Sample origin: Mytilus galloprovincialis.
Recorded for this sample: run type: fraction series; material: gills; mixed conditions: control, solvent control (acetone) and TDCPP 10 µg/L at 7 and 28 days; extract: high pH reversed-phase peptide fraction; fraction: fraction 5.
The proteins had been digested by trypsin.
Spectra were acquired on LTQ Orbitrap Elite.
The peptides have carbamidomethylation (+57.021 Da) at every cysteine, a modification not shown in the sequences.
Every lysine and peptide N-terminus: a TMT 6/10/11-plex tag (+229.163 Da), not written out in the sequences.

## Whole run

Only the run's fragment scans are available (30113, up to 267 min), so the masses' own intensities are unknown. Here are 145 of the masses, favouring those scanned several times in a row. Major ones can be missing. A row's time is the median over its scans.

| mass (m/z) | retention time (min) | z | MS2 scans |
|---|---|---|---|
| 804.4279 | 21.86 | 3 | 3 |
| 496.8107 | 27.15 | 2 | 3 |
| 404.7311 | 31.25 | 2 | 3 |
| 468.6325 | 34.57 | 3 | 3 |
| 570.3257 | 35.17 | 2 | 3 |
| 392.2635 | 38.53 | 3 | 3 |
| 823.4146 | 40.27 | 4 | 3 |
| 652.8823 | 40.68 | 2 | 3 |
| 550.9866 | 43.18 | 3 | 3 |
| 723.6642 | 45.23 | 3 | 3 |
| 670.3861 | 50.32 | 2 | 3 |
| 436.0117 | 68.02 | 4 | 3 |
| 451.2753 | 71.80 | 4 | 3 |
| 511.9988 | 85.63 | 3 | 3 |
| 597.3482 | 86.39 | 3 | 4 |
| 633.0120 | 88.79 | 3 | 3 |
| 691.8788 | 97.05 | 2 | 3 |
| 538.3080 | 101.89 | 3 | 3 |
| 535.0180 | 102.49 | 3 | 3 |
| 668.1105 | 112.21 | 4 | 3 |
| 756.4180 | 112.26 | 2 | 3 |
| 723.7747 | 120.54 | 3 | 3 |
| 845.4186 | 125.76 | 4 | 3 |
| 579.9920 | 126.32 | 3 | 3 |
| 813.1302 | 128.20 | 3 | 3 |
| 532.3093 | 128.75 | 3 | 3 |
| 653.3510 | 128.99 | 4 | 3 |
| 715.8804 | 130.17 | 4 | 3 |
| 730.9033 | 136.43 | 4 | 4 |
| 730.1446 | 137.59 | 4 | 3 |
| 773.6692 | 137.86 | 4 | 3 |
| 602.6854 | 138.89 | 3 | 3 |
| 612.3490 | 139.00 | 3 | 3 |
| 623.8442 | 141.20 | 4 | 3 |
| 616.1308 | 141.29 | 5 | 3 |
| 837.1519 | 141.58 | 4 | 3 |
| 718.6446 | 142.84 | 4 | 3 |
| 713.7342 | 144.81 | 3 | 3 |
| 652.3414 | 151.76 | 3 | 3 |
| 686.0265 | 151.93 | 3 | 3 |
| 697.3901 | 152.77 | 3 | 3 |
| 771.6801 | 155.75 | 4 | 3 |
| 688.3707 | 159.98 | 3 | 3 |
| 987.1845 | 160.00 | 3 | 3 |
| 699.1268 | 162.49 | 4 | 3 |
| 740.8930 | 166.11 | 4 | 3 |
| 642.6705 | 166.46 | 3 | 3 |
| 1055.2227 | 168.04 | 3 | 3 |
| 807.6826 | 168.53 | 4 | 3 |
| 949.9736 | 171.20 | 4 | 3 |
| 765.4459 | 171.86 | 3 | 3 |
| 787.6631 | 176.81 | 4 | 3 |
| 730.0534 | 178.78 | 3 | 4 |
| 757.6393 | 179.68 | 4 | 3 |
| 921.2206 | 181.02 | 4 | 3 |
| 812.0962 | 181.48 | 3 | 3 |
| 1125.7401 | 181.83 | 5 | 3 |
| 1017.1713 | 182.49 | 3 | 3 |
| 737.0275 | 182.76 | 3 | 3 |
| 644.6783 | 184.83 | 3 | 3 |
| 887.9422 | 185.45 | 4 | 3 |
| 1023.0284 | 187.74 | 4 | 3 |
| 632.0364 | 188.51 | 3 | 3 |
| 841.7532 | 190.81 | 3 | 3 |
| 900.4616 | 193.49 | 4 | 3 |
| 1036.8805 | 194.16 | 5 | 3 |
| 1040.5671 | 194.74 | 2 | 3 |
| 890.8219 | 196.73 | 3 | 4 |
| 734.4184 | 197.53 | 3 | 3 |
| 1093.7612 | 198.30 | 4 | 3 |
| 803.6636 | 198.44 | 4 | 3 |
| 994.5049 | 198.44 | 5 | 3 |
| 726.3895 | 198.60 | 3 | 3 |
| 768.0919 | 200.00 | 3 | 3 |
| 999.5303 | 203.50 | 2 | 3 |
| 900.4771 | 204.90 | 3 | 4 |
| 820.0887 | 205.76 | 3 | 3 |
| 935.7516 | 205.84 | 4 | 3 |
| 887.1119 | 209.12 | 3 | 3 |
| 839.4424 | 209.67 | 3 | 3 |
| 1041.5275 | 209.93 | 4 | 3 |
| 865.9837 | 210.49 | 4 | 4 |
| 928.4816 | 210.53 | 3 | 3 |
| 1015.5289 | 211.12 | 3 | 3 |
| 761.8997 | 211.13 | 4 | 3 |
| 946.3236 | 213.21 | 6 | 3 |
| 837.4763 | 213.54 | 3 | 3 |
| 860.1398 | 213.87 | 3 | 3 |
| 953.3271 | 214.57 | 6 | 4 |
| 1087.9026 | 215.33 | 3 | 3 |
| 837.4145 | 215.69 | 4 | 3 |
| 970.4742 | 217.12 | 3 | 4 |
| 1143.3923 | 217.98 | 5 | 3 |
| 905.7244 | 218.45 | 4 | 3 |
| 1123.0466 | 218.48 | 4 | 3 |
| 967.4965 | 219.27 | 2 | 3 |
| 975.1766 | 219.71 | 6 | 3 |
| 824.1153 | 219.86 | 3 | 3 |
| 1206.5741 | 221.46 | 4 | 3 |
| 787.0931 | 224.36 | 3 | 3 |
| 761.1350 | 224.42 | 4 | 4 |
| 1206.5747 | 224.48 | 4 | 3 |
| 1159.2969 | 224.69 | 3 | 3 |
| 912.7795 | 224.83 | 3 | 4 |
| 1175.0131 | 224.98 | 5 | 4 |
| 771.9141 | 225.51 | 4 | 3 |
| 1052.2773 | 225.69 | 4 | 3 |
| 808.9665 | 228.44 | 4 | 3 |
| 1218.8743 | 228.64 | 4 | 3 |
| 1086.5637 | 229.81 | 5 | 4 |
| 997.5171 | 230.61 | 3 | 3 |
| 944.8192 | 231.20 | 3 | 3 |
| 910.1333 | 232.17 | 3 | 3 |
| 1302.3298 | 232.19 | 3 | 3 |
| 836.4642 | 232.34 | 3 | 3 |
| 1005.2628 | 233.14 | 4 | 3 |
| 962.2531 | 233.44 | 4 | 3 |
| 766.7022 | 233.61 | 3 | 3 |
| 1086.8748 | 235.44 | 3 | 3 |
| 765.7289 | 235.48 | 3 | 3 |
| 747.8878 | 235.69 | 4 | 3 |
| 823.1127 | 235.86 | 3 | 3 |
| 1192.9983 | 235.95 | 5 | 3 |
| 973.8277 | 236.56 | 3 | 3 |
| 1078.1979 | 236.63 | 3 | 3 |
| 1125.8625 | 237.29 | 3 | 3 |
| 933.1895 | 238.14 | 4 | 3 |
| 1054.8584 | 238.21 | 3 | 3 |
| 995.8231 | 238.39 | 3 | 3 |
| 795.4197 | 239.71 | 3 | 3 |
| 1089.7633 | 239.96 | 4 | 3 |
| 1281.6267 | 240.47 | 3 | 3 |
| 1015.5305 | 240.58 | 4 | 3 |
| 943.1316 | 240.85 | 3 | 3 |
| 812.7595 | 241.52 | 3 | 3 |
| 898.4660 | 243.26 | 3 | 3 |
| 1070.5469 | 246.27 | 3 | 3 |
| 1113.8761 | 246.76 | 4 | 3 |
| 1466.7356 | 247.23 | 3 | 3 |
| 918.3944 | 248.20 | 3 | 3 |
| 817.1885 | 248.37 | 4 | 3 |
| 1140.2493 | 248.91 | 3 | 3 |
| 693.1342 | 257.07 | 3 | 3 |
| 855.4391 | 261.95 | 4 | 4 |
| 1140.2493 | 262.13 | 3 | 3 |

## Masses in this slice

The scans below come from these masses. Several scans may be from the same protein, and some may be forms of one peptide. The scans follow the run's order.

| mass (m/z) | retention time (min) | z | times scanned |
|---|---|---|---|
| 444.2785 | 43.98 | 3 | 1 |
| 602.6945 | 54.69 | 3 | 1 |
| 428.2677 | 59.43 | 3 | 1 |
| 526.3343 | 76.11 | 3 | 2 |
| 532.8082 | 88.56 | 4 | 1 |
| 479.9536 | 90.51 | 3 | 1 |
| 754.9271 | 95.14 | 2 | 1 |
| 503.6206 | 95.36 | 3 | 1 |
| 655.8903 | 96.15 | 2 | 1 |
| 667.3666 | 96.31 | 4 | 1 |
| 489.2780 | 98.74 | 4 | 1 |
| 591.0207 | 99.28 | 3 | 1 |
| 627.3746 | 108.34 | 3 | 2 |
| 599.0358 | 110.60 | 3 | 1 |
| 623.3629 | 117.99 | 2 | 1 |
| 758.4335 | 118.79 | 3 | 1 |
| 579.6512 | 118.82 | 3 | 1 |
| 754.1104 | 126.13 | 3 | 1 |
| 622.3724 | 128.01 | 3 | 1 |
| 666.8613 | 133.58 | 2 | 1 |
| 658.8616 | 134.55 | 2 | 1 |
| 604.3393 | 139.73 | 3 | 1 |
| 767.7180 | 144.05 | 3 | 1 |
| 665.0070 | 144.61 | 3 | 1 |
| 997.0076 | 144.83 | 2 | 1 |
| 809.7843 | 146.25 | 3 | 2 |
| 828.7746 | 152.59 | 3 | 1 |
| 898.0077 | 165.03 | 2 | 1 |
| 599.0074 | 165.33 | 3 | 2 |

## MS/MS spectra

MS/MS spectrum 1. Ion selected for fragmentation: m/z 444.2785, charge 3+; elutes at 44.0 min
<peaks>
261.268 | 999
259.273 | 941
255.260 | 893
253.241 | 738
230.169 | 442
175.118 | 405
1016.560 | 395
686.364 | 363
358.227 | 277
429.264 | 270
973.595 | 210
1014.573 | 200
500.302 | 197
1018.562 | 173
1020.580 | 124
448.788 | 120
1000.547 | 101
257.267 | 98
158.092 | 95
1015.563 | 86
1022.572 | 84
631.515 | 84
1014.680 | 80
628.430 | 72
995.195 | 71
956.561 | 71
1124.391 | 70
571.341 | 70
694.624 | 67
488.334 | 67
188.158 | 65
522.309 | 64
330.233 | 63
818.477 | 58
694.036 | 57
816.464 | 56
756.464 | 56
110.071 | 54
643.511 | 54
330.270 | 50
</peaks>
Best candidate: QAAADKIR (confidence 99%)
Source protein: High mobility group protein B1 (MGAL_10B077304, A0A8B6H1K1)
Annotated peaks: y_1 = 175.12, y_7 = 973.60, b_1 = 358.23, b_2 = 429.26, b_3 = 500.30, b_4 = 571.34, b_5 = 686.36, b_6(2+) = 522.31, y_1-NH3 = 158.09, y_3-NH3 = 628.43, y_7-NH3 = 956.56, a_1 = 330.23, cleaved tag = 230.17

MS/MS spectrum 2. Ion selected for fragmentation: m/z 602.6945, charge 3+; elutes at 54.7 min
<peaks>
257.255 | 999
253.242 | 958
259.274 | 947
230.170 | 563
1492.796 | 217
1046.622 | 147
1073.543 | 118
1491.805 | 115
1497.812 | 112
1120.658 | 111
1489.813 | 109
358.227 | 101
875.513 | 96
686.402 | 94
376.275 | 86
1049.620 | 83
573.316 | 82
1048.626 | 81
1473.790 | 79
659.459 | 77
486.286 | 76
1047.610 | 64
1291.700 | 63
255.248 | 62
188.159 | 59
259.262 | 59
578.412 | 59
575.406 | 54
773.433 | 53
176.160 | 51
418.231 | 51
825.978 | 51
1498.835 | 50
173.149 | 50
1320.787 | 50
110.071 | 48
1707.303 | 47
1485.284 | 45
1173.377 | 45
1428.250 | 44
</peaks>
Best candidate: QQSLSANDKK (confidence 90%)
Source protein: Disks large protein 1 (MGAL_10B041582, A0A8B6ENN7)
Annotated peaks: y_1 = 376.28, y_8 = 1320.79, b_1 = 358.23, b_2 = 486.29, b_3 = 573.32, b_4 = 686.40, b_5 = 773.43, b_8 = 1073.54, cleaved tag = 230.17

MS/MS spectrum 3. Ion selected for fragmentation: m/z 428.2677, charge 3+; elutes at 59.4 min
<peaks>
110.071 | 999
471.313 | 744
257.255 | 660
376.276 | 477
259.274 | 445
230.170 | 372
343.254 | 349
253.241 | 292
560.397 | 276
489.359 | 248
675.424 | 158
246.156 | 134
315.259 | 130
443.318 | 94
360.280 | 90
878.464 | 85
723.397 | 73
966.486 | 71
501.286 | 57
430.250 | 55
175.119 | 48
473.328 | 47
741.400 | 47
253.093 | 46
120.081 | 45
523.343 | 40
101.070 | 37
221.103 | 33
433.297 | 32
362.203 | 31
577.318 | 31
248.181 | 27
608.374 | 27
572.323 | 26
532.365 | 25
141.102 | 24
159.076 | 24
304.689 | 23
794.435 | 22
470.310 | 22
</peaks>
Best candidate: IQHDALK (confidence 99%)
Source protein: Intraflagellar transport protein 20 (MGAL_10B047361, A0A8B6E9P0)
Annotated peaks: y_1 = 376.28, y_2 = 489.36, y_3 = 560.40, y_4 = 675.42, b_1 = 343.25, b_2 = 471.31, b_3 = 608.37, b_3(2+) = 304.69, b_4 = 723.40, b_4(2+) = 362.20, b_5 = 794.44, a_1 = 315.26, a_2 = 443.32, int(HD) = 253.09, immonium Q = 101.07, immonium H = 110.07, cleaved tag = 230.17

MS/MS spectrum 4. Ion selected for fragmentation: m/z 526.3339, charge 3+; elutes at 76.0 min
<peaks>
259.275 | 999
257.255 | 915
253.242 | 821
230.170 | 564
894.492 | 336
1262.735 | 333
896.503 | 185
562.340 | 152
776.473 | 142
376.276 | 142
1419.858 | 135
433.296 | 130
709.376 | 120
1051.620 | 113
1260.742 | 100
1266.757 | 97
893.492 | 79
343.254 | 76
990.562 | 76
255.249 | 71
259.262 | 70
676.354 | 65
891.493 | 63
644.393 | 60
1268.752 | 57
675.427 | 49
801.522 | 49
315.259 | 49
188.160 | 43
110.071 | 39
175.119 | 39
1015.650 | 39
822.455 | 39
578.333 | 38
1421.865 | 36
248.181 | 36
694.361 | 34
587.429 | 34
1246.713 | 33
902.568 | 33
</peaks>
Best candidate: KVDTLEGK (confidence 90%)
Source protein: RING-type E3 ubiquitin transferase (MGAL_10B066650, A0A8B6ES16)
Annotated peaks: y_1 = 376.28, y_2 = 433.30, y_3 = 562.34, y_4 = 675.43, y_5 = 776.47, y_6 = 891.49, y_7 = 990.56, b_1 = 587.43, b_3 = 801.52, b_4 = 902.57, b_5 = 1015.65, cleaved tag = 230.17

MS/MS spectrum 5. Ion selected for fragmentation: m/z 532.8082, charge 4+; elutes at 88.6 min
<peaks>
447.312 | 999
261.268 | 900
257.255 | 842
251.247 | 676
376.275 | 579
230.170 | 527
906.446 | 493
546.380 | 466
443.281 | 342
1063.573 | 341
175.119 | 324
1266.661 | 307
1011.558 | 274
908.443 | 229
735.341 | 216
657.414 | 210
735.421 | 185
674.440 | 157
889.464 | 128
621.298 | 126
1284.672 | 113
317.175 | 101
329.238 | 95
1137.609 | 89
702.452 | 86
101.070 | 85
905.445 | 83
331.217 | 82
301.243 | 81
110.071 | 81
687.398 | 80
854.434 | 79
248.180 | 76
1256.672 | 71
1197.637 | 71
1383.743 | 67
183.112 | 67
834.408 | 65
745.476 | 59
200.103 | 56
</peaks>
Best candidate: KDHGDWSVAQVAK (confidence 99%)
Source protein: High mobility group protein B1 (MGAL_10B077304, A0A8B6H1K1)
Annotated peaks: y_1 = 376.28, y_2 = 447.31, y_3 = 546.38, y_4 = 674.44, y_5 = 745.48, b_2 = 702.45, b_5 = 1011.56, b_6 = 1197.64, b_7 = 1284.67, b_8 = 1383.74, y_4-NH3 = 657.41, b_7-H2O = 1266.66, a_7 = 1256.67, immonium Q = 101.07, immonium H = 110.07, cleaved tag = 230.17

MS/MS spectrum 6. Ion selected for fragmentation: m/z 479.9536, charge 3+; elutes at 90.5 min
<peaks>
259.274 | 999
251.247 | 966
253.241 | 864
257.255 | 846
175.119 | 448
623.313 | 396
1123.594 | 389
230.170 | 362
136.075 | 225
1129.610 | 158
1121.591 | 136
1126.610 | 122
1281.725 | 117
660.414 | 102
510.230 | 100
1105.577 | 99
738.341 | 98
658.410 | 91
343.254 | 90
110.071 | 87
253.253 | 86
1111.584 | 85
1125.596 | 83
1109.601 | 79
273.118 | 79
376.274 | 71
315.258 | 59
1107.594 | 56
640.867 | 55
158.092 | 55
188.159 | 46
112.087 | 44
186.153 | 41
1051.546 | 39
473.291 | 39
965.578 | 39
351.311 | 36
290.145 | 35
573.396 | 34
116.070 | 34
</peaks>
Best candidate: LKDLGYDR (confidence 99%)
Source protein: Tctex1 domain-containing protein 2 (MGAL_10B016083, A0A8B6ER90)
Annotated peaks: y_1 = 175.12, y_2 = 290.15, y_4 = 510.23, y_5 = 623.31, y_6 = 738.34, b_1 = 343.25, y_1-NH3 = 158.09, y_2-NH3 = 273.12, a_1 = 315.26, immonium R-NH3 = 112.09, immonium Y = 136.08, cleaved tag = 230.17

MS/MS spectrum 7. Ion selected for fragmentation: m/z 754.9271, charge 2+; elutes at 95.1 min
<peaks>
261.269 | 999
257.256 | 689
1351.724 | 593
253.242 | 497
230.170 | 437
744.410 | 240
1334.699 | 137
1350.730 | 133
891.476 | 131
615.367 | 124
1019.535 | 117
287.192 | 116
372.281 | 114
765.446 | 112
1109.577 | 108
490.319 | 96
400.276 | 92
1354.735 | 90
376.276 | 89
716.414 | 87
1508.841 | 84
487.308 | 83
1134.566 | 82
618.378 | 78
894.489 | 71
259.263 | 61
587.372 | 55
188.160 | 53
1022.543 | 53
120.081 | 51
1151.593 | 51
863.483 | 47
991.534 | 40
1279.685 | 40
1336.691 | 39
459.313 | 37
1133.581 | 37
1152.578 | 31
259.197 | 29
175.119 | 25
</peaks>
Best candidate: GLSQEFQNK (confidence 99%)
Source protein: Uncharacterized protein (MGAL_10B009204, A0A8B6ENC1)
Annotated peaks: y_1 = 376.28, y_2 = 490.32, y_3 = 618.38, y_4 = 765.45, y_5 = 894.49, y_6 = 1022.54, y_7 = 1109.58, b_1 = 287.19, b_2 = 400.28, b_3 = 487.31, b_4 = 615.37, b_5 = 744.41, b_6 = 891.48, b_7 = 1019.54, b_8 = 1133.58, a_1 = 259.20, a_2 = 372.28, a_3 = 459.31, a_4 = 587.37, a_5 = 716.41, a_6 = 863.48, parent = 1508.84, immonium F = 120.08, cleaved tag = 230.17

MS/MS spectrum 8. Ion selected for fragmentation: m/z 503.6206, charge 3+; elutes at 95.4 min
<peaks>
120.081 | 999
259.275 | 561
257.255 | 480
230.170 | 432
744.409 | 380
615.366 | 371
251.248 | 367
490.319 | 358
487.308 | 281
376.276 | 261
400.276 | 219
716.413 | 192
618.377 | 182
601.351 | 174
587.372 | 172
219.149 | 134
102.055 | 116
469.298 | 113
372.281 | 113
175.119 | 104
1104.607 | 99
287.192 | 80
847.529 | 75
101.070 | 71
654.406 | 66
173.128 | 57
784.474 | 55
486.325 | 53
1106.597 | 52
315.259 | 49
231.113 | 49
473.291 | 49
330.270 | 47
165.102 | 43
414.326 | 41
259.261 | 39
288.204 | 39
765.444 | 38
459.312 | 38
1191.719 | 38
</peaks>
The same neutral mass as scan 7, at another charge and at about the same time. Shared peaks include scan 7's b_2, b_3, b_4, b_5, y_1, y_2, y_3 and y_4.
Best candidate: GLSQEFQNK (confidence 99%)
Source protein: Uncharacterized protein (MGAL_10B009204, A0A8B6ENC1)
Annotated peaks: y_1 = 376.28, y_2 = 490.32, y_3 = 618.38, y_4 = 765.44, b_1 = 287.19, b_2 = 400.28, b_3 = 487.31, b_4 = 615.37, b_5 = 744.41, y_2-NH3 = 473.29, y_3-NH3 = 601.35, b_3-H2O = 469.30, a_2 = 372.28, a_3 = 459.31, a_4 = 587.37, a_5 = 716.41, immonium Q = 101.07, immonium E = 102.06, immonium F = 120.08, cleaved tag = 230.17

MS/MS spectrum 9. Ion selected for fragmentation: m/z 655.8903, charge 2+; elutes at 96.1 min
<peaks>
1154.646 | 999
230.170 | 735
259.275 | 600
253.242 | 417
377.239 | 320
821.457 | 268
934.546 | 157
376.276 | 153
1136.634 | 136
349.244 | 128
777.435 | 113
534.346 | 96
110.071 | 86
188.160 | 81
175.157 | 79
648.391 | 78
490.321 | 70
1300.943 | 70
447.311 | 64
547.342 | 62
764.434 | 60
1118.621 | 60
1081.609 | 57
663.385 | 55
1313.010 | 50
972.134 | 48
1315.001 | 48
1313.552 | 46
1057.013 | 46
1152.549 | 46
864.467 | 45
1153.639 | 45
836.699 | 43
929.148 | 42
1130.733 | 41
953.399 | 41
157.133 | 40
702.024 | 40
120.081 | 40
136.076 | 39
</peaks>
Best candidate: FITTENK (confidence 50%)
Source protein: Terminase large subunit (MGAL_10B008710, A0A8B6E3V7), if the peptide is right
Annotated peaks: y_1 = 376.28, y_6 = 934.55, b_1 = 377.24, b_2 = 490.32, b_5 = 821.46, a_1 = 349.24, immonium F = 120.08, cleaved tag = 230.17

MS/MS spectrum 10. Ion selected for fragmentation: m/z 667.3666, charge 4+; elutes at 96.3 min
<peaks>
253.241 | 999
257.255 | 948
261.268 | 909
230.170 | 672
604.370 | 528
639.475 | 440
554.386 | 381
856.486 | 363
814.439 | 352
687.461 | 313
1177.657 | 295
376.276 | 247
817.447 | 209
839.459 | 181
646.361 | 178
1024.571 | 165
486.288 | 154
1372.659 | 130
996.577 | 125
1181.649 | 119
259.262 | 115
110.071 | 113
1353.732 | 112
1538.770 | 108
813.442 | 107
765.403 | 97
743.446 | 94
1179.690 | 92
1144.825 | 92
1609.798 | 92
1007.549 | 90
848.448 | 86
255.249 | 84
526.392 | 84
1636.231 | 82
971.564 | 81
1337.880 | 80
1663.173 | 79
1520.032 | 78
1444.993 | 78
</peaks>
Best candidate: LRENNPAITDLNDPNRPMK (confidence 90%)
Source protein: Mitochondria-eating protein (MGAL_10B058981, A0A8B6HT72)
Annotated peaks: y_1 = 376.28, y_3 = 604.37, y_6 = 971.56, y_6(2+) = 486.29, y_11(2+) = 765.40, b_5 = 856.49, b_7 = 1024.57, b_10 = 1353.73, b_13(2+) = 848.45, y_4-NH3 = 743.45, b_5-NH3 = 839.46, b_7-NH3 = 1007.55, a_7 = 996.58, cleaved tag = 230.17

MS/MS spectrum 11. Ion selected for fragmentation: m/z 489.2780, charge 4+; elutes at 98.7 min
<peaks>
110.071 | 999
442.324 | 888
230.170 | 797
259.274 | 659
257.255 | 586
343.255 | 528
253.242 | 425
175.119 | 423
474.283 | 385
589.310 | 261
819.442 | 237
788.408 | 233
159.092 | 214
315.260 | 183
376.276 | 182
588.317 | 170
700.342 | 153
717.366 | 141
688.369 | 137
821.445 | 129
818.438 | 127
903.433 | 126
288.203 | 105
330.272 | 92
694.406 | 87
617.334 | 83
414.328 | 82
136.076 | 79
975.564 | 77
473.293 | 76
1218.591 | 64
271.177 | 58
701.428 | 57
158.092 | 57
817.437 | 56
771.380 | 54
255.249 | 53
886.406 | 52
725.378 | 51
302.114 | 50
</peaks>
Best candidate: IVHDKDAQDWIR (confidence 99%)
Source protein: Methyltransferase FkbM domain-containing protein (MGAL_10B003049, A0A8B6GH22)
Annotated peaks: y_1 = 175.12, y_2 = 288.20, y_3 = 474.28, y_4 = 589.31, y_5 = 717.37, y_6 = 788.41, y_7 = 903.43, y_9(2+) = 688.37, b_1 = 343.26, b_2 = 442.32, b_4 = 694.41, y_1-NH3 = 158.09, y_2-NH3 = 271.18, y_5-NH3 = 700.34, y_6-NH3 = 771.38, y_7-NH3 = 886.41, a_1 = 315.26, a_2 = 414.33, int(DW) = 302.11, int(DK) = 473.29, int(DKD) = 588.32, int(HDKD) = 725.38, immonium H = 110.07, immonium W = 159.09, cleaved tag = 230.17

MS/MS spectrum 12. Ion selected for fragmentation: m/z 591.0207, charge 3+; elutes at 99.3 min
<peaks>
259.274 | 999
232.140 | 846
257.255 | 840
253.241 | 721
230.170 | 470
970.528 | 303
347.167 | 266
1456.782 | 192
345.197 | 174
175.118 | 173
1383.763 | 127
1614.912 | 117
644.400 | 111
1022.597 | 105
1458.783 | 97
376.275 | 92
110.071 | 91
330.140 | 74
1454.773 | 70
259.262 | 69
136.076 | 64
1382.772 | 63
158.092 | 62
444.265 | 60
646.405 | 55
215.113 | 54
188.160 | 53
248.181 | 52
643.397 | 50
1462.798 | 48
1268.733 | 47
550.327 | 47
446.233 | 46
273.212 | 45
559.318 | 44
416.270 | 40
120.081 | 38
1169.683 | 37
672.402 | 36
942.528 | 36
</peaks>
Best candidate: DVKPSNILVN[+0.9840]GR (confidence 99%)
Source protein: mitogen-activated protein kinase kinase (MGAL_10B007939, A0A8B6CWY2)
Annotated peaks: y_1 = 175.12, y_2 = 232.14, y_3 = 347.17, y_4 = 446.23, y_5 = 559.32, y_6 = 672.40, y_9 = 970.53, b_1 = 345.20, b_2 = 444.27, b_6(2+) = 550.33, y_1-NH3 = 158.09, y_2-NH3 = 215.11, y_3-NH3 = 330.14, a_2 = 416.27, cleaved tag = 230.17

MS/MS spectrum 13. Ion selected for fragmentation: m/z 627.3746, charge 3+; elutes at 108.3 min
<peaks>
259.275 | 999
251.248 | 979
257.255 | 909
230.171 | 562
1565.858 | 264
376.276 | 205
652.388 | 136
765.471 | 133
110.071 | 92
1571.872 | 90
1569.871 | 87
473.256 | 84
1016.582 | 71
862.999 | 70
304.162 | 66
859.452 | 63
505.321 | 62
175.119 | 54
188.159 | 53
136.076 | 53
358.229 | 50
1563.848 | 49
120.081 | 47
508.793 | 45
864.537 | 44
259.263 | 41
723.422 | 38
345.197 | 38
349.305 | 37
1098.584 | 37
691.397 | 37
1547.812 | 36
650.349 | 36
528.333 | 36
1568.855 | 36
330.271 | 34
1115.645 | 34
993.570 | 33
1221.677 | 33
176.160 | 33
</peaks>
Best candidate: QDKGEVLFEK (confidence 99%)
Source protein: Cilia- and flagella-associated protein 52 (MGAL_10B001366, A0A8B6F1U6)
Annotated peaks: y_1 = 376.28, y_2 = 505.32, y_3 = 652.39, y_4 = 765.47, y_5 = 864.54, b_1 = 358.23, b_2 = 473.26, b_5 = 1016.58, b_5(2+) = 508.79, b_6 = 1115.65, immonium F = 120.08, cleaved tag = 230.17

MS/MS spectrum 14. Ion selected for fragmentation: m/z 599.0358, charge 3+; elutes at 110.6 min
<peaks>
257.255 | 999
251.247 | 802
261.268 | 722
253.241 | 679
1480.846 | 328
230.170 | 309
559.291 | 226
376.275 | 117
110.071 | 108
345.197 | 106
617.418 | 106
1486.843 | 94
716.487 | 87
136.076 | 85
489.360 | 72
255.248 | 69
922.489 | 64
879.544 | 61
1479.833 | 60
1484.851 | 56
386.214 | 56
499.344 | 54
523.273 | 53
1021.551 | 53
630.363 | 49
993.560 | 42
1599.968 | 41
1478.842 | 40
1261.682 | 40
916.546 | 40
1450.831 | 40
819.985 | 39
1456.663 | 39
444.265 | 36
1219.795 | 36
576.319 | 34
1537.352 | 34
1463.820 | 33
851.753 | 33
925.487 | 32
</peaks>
Best candidate: DVDKYVQIK (confidence 99%)
Source protein: Uncharacterized protein (MGAL_10B009204, A0A8B6ENC1)
Annotated peaks: y_1 = 376.28, y_2 = 489.36, y_3 = 617.42, y_4 = 716.49, y_5 = 879.54, b_1 = 345.20, b_2 = 444.27, b_3 = 559.29, b_4 = 916.55, immonium Y = 136.08, cleaved tag = 230.17

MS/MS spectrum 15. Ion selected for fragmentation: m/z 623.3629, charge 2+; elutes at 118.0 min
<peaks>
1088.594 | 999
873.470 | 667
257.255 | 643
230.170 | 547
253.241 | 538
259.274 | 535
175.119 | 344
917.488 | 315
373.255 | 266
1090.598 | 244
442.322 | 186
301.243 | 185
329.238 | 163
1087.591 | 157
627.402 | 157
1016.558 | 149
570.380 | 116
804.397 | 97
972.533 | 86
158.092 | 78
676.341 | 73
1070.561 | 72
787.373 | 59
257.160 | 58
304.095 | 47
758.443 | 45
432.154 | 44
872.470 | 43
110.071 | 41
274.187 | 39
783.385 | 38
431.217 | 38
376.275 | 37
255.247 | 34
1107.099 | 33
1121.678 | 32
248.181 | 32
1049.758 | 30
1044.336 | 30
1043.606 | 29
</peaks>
Best candidate: VLQGMDVVR (confidence 99%)
Source protein: Peptidyl-prolyl cis-trans isomerase (MGAL_10B049329, A0A8B6FRF5)
Annotated peaks: y_1 = 175.12, y_2 = 274.19, y_3 = 373.26, y_6 = 676.34, y_7 = 804.40, y_8 = 917.49, b_1 = 329.24, b_2 = 442.32, b_3 = 570.38, b_4 = 627.40, b_5 = 758.44, b_6 = 873.47, b_7 = 972.53, y_1-NH3 = 158.09, y_2-NH3 = 257.16, y_7-NH3 = 787.37, a_1 = 301.24, int(GMD) = 304.10, int(QGMD) = 432.15, cleaved tag = 230.17

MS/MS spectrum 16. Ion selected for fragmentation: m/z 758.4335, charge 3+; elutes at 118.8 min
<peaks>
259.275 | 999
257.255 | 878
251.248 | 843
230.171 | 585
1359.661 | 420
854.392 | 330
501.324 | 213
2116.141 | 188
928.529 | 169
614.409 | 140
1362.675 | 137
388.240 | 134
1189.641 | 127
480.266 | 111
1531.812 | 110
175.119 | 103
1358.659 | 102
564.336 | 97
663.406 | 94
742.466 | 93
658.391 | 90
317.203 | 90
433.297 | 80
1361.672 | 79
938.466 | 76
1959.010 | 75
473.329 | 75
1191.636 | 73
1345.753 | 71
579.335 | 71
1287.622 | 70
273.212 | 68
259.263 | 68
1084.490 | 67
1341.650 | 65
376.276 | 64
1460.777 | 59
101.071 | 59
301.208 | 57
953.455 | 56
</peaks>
Best candidate: ASLLQADSKNEELQIR (confidence 99%)
Source protein: COP9 signalosome complex subunit 4 (MGAL_10B001516, A0A8B6CLS4)
Annotated peaks: y_1 = 175.12, y_5 = 658.39, y_9 = 1345.75, y_10 = 1460.78, y_11 = 1531.81, b_1 = 301.21, b_2 = 388.24, b_3 = 501.32, b_4 = 614.41, b_5 = 742.47, b_7 = 928.53, a_1 = 273.21, a_3 = 473.33, immonium Q = 101.07, cleaved tag = 230.17

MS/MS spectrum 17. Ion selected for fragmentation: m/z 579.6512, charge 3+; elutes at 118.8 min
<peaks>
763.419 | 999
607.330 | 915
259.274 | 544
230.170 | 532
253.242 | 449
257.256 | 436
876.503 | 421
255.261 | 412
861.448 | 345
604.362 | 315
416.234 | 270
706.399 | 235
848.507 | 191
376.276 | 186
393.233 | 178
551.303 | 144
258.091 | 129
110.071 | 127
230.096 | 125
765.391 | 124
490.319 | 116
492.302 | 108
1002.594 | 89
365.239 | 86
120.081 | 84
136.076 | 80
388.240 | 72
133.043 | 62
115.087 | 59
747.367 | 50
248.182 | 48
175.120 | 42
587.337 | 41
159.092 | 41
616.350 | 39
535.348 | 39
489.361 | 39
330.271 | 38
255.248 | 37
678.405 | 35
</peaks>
Best candidate: YVDVGIPCNNK (confidence 99%)
Source protein: Small ribosomal subunit protein uS2 (MGAL_10B014739, A0A8B6EKC0)
Annotated peaks: y_1 = 376.28, y_2 = 490.32, y_3 = 604.36, y_5 = 861.45, b_1 = 393.23, b_2 = 492.30, b_3 = 607.33, b_4 = 706.40, b_5 = 763.42, b_6 = 876.50, y_3-NH3 = 587.34, y_4-NH3 = 747.37, a_1 = 365.24, a_4 = 678.41, a_6 = 848.51, int(PC-CO) = 230.10, int(PC) = 258.09, immonium C(cam) = 133.04, immonium Y = 136.08, cleaved tag = 230.17

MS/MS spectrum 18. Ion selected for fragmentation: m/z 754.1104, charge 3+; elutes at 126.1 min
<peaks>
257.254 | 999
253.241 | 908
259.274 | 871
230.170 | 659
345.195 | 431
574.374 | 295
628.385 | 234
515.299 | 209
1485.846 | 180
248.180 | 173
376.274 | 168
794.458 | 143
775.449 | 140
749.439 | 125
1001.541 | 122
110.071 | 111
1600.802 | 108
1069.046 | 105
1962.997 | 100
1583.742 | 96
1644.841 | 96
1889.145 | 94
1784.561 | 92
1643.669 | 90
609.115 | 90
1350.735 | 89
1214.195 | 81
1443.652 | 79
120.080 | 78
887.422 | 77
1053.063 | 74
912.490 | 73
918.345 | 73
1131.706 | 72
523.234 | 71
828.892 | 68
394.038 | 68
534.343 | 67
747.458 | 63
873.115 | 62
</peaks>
Best candidate: N[+0.9840]GIIFPEQAEKPTK (confidence 99%)
Source protein: Abl interactor (MGAL_10B054281, A0A8B6D7N6)
Annotated peaks: y_1 = 376.27, y_3 = 574.37, y_6 = 1131.71, y_9 = 1485.85, b_1 = 345.20, b_3 = 515.30, b_4 = 628.39, b_5 = 775.45, b_7 = 1001.54, a_5 = 747.46, int(PEQAEK) = 912.49, immonium F = 120.08, cleaved tag = 230.17

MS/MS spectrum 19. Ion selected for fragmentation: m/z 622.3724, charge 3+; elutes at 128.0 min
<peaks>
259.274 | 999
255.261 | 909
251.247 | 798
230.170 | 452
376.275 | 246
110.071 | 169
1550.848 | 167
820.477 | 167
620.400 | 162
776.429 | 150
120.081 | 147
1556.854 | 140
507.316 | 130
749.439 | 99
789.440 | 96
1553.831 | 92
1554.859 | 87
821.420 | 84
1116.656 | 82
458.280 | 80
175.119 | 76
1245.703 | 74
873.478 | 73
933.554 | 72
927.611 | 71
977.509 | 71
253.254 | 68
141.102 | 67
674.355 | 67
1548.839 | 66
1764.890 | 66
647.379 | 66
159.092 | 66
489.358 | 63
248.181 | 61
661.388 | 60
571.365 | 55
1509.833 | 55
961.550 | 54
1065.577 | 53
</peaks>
Best candidate: SKEELAELMK (confidence 98%)
Source protein: VWFA domain-containing protein (MGAL_10B006586, A0A8B6GEK1)
Annotated peaks: y_1 = 376.28, y_2 = 507.32, y_3 = 620.40, y_4 = 749.44, y_5 = 820.48, y_6 = 933.55, b_6 = 1116.66, b_7 = 1245.70, y_6-H2O(2+) = 458.28, cleaved tag = 230.17

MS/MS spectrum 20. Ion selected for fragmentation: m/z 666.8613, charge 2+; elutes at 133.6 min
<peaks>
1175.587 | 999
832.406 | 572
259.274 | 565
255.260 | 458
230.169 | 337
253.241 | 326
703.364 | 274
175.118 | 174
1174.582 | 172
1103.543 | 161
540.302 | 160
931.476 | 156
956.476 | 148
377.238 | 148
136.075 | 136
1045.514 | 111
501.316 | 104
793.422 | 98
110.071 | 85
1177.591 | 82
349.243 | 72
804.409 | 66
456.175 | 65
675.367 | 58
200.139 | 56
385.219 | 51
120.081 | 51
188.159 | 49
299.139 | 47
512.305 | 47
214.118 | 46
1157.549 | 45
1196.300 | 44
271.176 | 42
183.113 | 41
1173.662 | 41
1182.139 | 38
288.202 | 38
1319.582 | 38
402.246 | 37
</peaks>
Best candidate: FYYEVNIR (confidence 99%)
Source protein: Uncharacterized protein (MGAL_10B009204, A0A8B6ENC1)
Annotated peaks: y_1 = 175.12, y_2 = 288.20, y_3 = 402.25, y_4 = 501.32, y_6 = 793.42, y_7 = 956.48, b_1 = 377.24, b_2 = 540.30, b_3 = 703.36, b_4 = 832.41, b_5 = 931.48, b_6 = 1045.51, y_2-NH3 = 271.18, y_3-NH3 = 385.22, a_1 = 349.24, a_2 = 512.31, a_3 = 675.37, a_4 = 804.41, int(YYE) = 456.18, immonium F = 120.08, immonium Y = 136.08, cleaved tag = 230.17

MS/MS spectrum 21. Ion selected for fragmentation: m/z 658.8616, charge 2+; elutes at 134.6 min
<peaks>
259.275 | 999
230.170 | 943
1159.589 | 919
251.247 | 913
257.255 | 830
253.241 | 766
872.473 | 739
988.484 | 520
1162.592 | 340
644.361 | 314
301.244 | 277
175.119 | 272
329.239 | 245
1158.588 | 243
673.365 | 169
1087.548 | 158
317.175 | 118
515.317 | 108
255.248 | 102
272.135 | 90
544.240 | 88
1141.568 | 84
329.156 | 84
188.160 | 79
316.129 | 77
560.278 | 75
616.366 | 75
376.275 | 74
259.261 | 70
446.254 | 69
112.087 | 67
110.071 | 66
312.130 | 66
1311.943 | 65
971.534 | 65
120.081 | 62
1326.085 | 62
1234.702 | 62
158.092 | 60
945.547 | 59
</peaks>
Best candidate: VWELDVGNR (confidence 99%)
Source protein: Cilia- and flagella-associated protein 52 (MGAL_10B001366, A0A8B6F1U6)
Annotated peaks: y_1 = 175.12, y_5 = 560.28, y_6 = 673.37, y_8 = 988.48, b_1 = 329.24, b_2 = 515.32, b_3 = 644.36, b_5 = 872.47, b_6 = 971.53, y_1-NH3 = 158.09, y_2-NH3 = 272.14, y_3-NH3 = 329.16, a_1 = 301.24, a_3 = 616.37, int(WELD) = 544.24, immonium R-NH3 = 112.09, cleaved tag = 230.17

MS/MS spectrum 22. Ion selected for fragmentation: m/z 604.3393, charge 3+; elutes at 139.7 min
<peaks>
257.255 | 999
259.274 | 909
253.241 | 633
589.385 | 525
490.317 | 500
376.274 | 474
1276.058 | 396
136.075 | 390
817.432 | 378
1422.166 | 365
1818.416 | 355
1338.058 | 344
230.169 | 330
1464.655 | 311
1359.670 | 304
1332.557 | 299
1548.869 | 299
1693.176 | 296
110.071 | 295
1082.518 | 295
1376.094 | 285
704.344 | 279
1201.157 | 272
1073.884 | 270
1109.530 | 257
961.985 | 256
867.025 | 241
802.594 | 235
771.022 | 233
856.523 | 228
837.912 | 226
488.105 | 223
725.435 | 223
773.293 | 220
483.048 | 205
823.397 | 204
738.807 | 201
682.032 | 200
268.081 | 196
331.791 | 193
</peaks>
Best candidate: TM[+15.9949]PELYEIVNK (confidence 90%); or TM[+15.9949]PELYELVNK (confidence 5%)
Mass alone cannot separate the I and L versions.
Source protein: alpha-L-fucosidase (MGAL_10B060485, A0A8B6HR56)
Annotated peaks (first sequence): y_1 = 376.27, y_2 = 490.32, y_3 = 589.39, b_4 = 704.34, b_5 = 817.43, b_7 = 1109.53, immonium Y = 136.08, cleaved tag = 230.17

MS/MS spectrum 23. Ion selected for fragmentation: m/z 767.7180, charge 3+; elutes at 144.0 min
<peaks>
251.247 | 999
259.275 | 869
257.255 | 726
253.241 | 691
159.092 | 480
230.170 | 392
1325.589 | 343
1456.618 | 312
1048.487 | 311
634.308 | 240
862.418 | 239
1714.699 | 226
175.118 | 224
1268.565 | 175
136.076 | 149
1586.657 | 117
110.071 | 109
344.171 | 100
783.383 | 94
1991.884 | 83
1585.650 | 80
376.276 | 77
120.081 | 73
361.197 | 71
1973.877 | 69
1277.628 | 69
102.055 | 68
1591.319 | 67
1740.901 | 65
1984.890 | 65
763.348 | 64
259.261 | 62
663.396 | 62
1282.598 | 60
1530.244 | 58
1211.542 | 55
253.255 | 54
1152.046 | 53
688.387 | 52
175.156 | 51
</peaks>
Best candidate: KEEMGGYGEVESWWR (confidence 99%)
Source protein: Cytochrome c oxidase subunit 1 (COI, A9X4S6)
Annotated peaks: y_1 = 175.12, y_2 = 361.20, y_4 = 634.31, y_5 = 763.35, y_6 = 862.42, y_8 = 1048.49, y_9 = 1211.54, y_10 = 1268.57, y_11 = 1325.59, y_12 = 1456.62, y_14 = 1714.70, y_2-NH3 = 344.17, immonium E = 102.06, immonium Y = 136.08, immonium W = 159.09, cleaved tag = 230.17

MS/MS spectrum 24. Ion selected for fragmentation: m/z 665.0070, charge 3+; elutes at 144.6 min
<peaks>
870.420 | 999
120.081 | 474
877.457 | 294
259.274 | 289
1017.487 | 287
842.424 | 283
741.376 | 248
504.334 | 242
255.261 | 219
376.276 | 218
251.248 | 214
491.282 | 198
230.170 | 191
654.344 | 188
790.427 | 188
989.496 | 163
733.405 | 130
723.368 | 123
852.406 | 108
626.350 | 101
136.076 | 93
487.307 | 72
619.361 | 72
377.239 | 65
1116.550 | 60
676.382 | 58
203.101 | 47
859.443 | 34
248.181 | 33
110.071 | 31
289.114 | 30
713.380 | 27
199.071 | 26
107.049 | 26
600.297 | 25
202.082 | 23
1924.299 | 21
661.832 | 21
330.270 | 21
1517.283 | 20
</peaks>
Best candidate: FNYSEFVSGGGDQK (confidence 99%)
Source protein: Cilia- and flagella-associated protein 52 (MGAL_10B001366, A0A8B6F1U6)
Annotated peaks: y_1 = 376.28, y_2 = 504.33, y_3 = 619.36, y_4 = 676.38, y_5 = 733.41, y_6 = 790.43, y_7 = 877.46, b_1 = 377.24, b_2 = 491.28, b_3 = 654.34, b_4 = 741.38, b_5 = 870.42, b_6 = 1017.49, b_7 = 1116.55, y_2-NH3 = 487.31, y_7-H2O = 859.44, b_4-H2O = 723.37, b_5-H2O = 852.41, a_3 = 626.35, a_4 = 713.38, a_5 = 842.42, a_6 = 989.50, int(SGG) = 202.08, immonium F = 120.08, immonium Y = 136.08, cleaved tag = 230.17

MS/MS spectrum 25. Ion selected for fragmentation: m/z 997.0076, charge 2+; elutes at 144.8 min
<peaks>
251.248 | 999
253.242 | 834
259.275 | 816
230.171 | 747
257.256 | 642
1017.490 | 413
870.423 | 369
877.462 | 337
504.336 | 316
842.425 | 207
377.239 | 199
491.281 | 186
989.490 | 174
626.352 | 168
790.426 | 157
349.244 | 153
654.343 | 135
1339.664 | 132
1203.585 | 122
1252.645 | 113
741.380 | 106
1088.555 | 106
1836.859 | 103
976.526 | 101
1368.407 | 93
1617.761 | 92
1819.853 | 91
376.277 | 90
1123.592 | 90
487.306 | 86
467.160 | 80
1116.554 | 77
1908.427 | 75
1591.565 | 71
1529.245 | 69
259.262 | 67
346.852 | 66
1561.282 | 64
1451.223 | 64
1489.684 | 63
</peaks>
Same neutral mass as scan 24, at another charge and at about the same time. Shared peaks include that scan's b_4, b_5, b_6, b_7, y_1, y_2, y_6 and y_7.
Best candidate: FNYSEFVSGGGDQK (confidence 99%)
Source protein: Cilia- and flagella-associated protein 52 (MGAL_10B001366, A0A8B6F1U6)
Annotated peaks: y_1 = 376.28, y_2 = 504.34, y_6 = 790.43, y_7 = 877.46, y_8 = 976.53, y_9 = 1123.59, y_10 = 1252.65, y_11 = 1339.66, b_1 = 377.24, b_2 = 491.28, b_3 = 654.34, b_4 = 741.38, b_5 = 870.42, b_6 = 1017.49, b_7 = 1116.55, b_8 = 1203.59, b_12 = 1489.68, b_13 = 1617.76, y_2-NH3 = 487.31, a_1 = 349.24, a_3 = 626.35, a_5 = 842.43, a_6 = 989.49, cleaved tag = 230.17

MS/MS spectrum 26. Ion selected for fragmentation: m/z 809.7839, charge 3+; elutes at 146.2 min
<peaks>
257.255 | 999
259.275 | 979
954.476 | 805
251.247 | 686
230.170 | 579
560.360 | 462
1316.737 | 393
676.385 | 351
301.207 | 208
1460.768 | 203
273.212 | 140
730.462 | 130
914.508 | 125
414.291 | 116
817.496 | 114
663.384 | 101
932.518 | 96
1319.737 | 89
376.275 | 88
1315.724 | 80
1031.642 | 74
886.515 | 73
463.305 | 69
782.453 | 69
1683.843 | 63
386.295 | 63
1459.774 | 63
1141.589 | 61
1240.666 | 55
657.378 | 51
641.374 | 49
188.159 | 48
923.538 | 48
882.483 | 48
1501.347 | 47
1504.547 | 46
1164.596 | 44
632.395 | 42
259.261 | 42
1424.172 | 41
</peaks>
Best candidate: ALFDYDPSKDSGLPSK (confidence 99%)
Source protein: Disks large protein 1 (MGAL_10B041582, A0A8B6ENN7)
Annotated peaks: y_1 = 376.28, y_2 = 463.31, y_3 = 560.36, y_5 = 730.46, y_6 = 817.50, y_7 = 932.52, b_1 = 301.21, b_2 = 414.29, b_4 = 676.39, b_6 = 954.48, y_7-H2O = 914.51, a_1 = 273.21, a_2 = 386.30, int(DPSK) = 657.38, cleaved tag = 230.17

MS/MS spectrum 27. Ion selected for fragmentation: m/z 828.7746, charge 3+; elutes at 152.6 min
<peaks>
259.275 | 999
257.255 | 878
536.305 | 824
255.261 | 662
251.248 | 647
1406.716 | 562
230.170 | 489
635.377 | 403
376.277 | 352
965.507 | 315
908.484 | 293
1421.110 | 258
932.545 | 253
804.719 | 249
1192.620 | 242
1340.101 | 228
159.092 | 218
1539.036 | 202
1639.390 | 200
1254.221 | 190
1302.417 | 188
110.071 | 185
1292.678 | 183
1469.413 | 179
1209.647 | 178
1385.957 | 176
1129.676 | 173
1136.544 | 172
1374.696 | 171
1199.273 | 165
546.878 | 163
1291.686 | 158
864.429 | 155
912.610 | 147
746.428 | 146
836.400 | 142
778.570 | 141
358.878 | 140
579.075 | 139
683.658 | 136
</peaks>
Best candidate: KSEEMEVDIGSWVCK (confidence 99%)
Source protein: mitogen-activated protein kinase kinase (MGAL_10B007939, A0A8B6CWY2)
Annotated peaks: y_1 = 376.28, y_2 = 536.31, y_3 = 635.38, y_5 = 908.48, y_6 = 965.51, y_9 = 1292.68, b_4 = 932.55, b_6 = 1192.62, b_7 = 1291.69, b_8 = 1406.72, immonium W = 159.09, cleaved tag = 230.17

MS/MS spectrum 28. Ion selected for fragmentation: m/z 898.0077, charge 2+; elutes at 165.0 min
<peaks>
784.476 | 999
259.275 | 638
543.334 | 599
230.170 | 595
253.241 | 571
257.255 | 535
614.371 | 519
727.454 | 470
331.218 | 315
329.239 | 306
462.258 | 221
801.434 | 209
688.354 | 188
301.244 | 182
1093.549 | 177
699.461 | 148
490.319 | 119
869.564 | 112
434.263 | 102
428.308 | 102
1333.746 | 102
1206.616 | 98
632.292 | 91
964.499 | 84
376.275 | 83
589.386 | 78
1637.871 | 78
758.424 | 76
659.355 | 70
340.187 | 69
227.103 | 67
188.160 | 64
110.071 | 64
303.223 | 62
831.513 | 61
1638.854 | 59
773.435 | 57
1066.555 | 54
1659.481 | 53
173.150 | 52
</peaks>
Relative to scan 22, this peptide measures about 16.00 Da lighter. Recurring here: scan 22's y_1, y_2 and y_3. Shifted by that mass: that scan's b_4 to 688.35, b_5 to 801.43, b_7 to 1093.55.
Best candidate: TMPELYEIVNK (confidence 90%); or TMPELYELVNK (confidence 5%)
Mass alone cannot separate the I and L versions.
Source protein: alpha-L-fucosidase (MGAL_10B060485, A0A8B6HR56)
Annotated peaks (first sequence): y_1 = 376.28, y_2 = 490.32, y_3 = 589.39, y_5 = 831.51, y_9 = 1333.75, b_1 = 331.22, b_2 = 462.26, b_4 = 688.35, b_5 = 801.43, b_6 = 964.50, b_7 = 1093.55, b_8 = 1206.62, a_1 = 303.22, a_2 = 434.26, int(PEL) = 340.19, int(PELYE) = 632.29, cleaved tag = 230.17

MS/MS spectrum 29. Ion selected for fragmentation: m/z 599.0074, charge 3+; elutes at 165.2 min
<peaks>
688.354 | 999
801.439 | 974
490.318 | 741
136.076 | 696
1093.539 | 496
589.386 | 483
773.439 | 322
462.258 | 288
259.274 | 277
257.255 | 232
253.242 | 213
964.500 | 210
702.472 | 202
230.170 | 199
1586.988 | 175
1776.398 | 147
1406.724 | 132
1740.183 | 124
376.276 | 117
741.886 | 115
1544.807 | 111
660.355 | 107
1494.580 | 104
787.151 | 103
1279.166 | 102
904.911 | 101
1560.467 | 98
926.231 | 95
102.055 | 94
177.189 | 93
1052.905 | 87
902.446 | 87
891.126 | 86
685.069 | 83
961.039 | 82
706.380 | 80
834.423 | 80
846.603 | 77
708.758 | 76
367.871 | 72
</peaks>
Same neutral mass as scan 28, in a different charge state and at about the same time. Shared peaks include that scan's b_2, b_4, b_5, b_6, b_7, y_1, y_2 and y_3.
Best candidate: TMPELYEIVNK (confidence 90%); or TMPELYELVNK (confidence 5%)
Mass alone cannot separate the I and L versions.
Source protein: alpha-L-fucosidase (MGAL_10B060485, A0A8B6HR56)
Annotated peaks (first sequence): y_1 = 376.28, y_2 = 490.32, y_3 = 589.39, y_4 = 702.47, b_2 = 462.26, b_4 = 688.35, b_5 = 801.44, b_6 = 964.50, b_7 = 1093.54, a_4 = 660.36, a_5 = 773.44, immonium E = 102.06, immonium Y = 136.08, cleaved tag = 230.17

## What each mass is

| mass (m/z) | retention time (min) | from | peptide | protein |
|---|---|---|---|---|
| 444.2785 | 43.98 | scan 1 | QAAADKIR | High mobility group protein B1 (A0A8B6H1K1) |
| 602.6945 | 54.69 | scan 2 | QQSLSANDKK | Disks large protein 1 (A0A8B6ENN7) |
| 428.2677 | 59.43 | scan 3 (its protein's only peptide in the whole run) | IQHDALK | Intraflagellar transport protein 20 (A0A8B6E9P0) (rests on one peptide) |
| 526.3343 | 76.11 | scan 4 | KVDTLEGK | RING-type E3 ubiquitin transferase (A0A8B6ES16) |
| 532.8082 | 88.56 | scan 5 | KDHGDWSVAQVAK | High mobility group protein B1 (A0A8B6H1K1) |
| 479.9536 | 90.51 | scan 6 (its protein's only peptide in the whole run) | LKDLGYDR | Tctex1 domain-containing protein 2 (A0A8B6ER90) (rests on one peptide) |
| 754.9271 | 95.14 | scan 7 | GLSQEFQNK | Uncharacterized protein (A0A8B6ENC1) |
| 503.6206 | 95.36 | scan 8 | GLSQEFQNK | Uncharacterized protein (A0A8B6ENC1) |
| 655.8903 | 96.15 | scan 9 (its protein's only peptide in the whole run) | FITTENK (uncertain) | Terminase large subunit (A0A8B6E3V7), if the peptide is right (rests on one peptide) |
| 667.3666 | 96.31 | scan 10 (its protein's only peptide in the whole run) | LRENNPAITDLNDPNRPMK | Mitochondria-eating protein (A0A8B6HT72) (rests on one peptide) |
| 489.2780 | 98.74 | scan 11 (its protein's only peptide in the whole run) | IVHDKDAQDWIR | Methyltransferase FkbM domain-containing protein (A0A8B6GH22) (rests on one peptide) |
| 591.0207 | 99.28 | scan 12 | DVKPSNILVN[+0.9840]GR | mitogen-activated protein kinase kinase (A0A8B6CWY2) |
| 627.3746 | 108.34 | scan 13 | QDKGEVLFEK | Cilia- and flagella-associated protein 52 (A0A8B6F1U6) |
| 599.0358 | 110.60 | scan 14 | DVDKYVQIK | Uncharacterized protein (A0A8B6ENC1) |
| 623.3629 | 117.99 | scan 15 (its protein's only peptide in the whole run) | VLQGMDVVR | Peptidyl-prolyl cis-trans isomerase (A0A8B6FRF5) (rests on one peptide) |
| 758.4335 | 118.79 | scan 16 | ASLLQADSKNEELQIR | COP9 signalosome complex subunit 4 (A0A8B6CLS4) |
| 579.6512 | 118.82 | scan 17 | YVDVGIPCNNK | Small ribosomal subunit protein uS2 (A0A8B6EKC0) |
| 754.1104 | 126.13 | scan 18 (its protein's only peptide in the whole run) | N[+0.9840]GIIFPEQAEKPTK | Abl interactor (A0A8B6D7N6) (rests on one peptide) |
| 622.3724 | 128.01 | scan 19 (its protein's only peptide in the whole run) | SKEELAELMK | VWFA domain-containing protein (A0A8B6GEK1) (rests on one peptide) |
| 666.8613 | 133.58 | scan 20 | FYYEVNIR | Uncharacterized protein (A0A8B6ENC1) |
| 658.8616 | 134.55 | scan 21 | VWELDVGNR | Cilia- and flagella-associated protein 52 (A0A8B6F1U6) |
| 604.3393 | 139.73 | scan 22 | TM[+15.9949]PELYEIVNK | alpha-L-fucosidase (A0A8B6HR56) |
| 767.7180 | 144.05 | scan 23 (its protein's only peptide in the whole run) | KEEMGGYGEVESWWR | COI (rests on one peptide) |
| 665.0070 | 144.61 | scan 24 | FNYSEFVSGGGDQK | Cilia- and flagella-associated protein 52 (A0A8B6F1U6) |
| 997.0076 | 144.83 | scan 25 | FNYSEFVSGGGDQK | Cilia- and flagella-associated protein 52 (A0A8B6F1U6) |
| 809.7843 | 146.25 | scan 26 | ALFDYDPSKDSGLPSK | Disks large protein 1 (A0A8B6ENN7) |
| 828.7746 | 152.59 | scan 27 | KSEEMEVDIGSWVCK | mitogen-activated protein kinase kinase (A0A8B6CWY2) |
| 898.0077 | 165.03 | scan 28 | TMPELYEIVNK | alpha-L-fucosidase (A0A8B6HR56) |
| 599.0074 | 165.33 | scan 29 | TMPELYEIVNK | alpha-L-fucosidase (A0A8B6HR56) |

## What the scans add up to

- Scans 1 and 5: 2 peptides of High mobility group protein B1 (MGAL_10B077304, A0A8B6H1K1). These scans cover residues 117-129 and 147-154 of its 205 residues.
- Scans 2 and 26: 2 peptides of Disks large protein 1 (MGAL_10B041582, A0A8B6ENN7). These scans cover residues 452-467 and 535-544 of its 791 residues.
- Scans 7, 8, 14 and 20: 3 peptides of Uncharacterized protein (MGAL_10B009204, A0A8B6ENC1). These scans cover residues 274-282, 354-362 and 547-554 of its 691 residues.
- Scans 12 and 27: 2 peptides of mitogen-activated protein kinase kinase (MGAL_10B007939, A0A8B6CWY2). These scans cover residues 209-220 and 389-403 of its 414 residues.
- Scans 13, 21, 24 and 25: 3 peptides of Cilia- and flagella-associated protein 52 (MGAL_10B001366, A0A8B6F1U6). These scans cover residues 182-190, 282-291 and 332-345 of its 677 residues.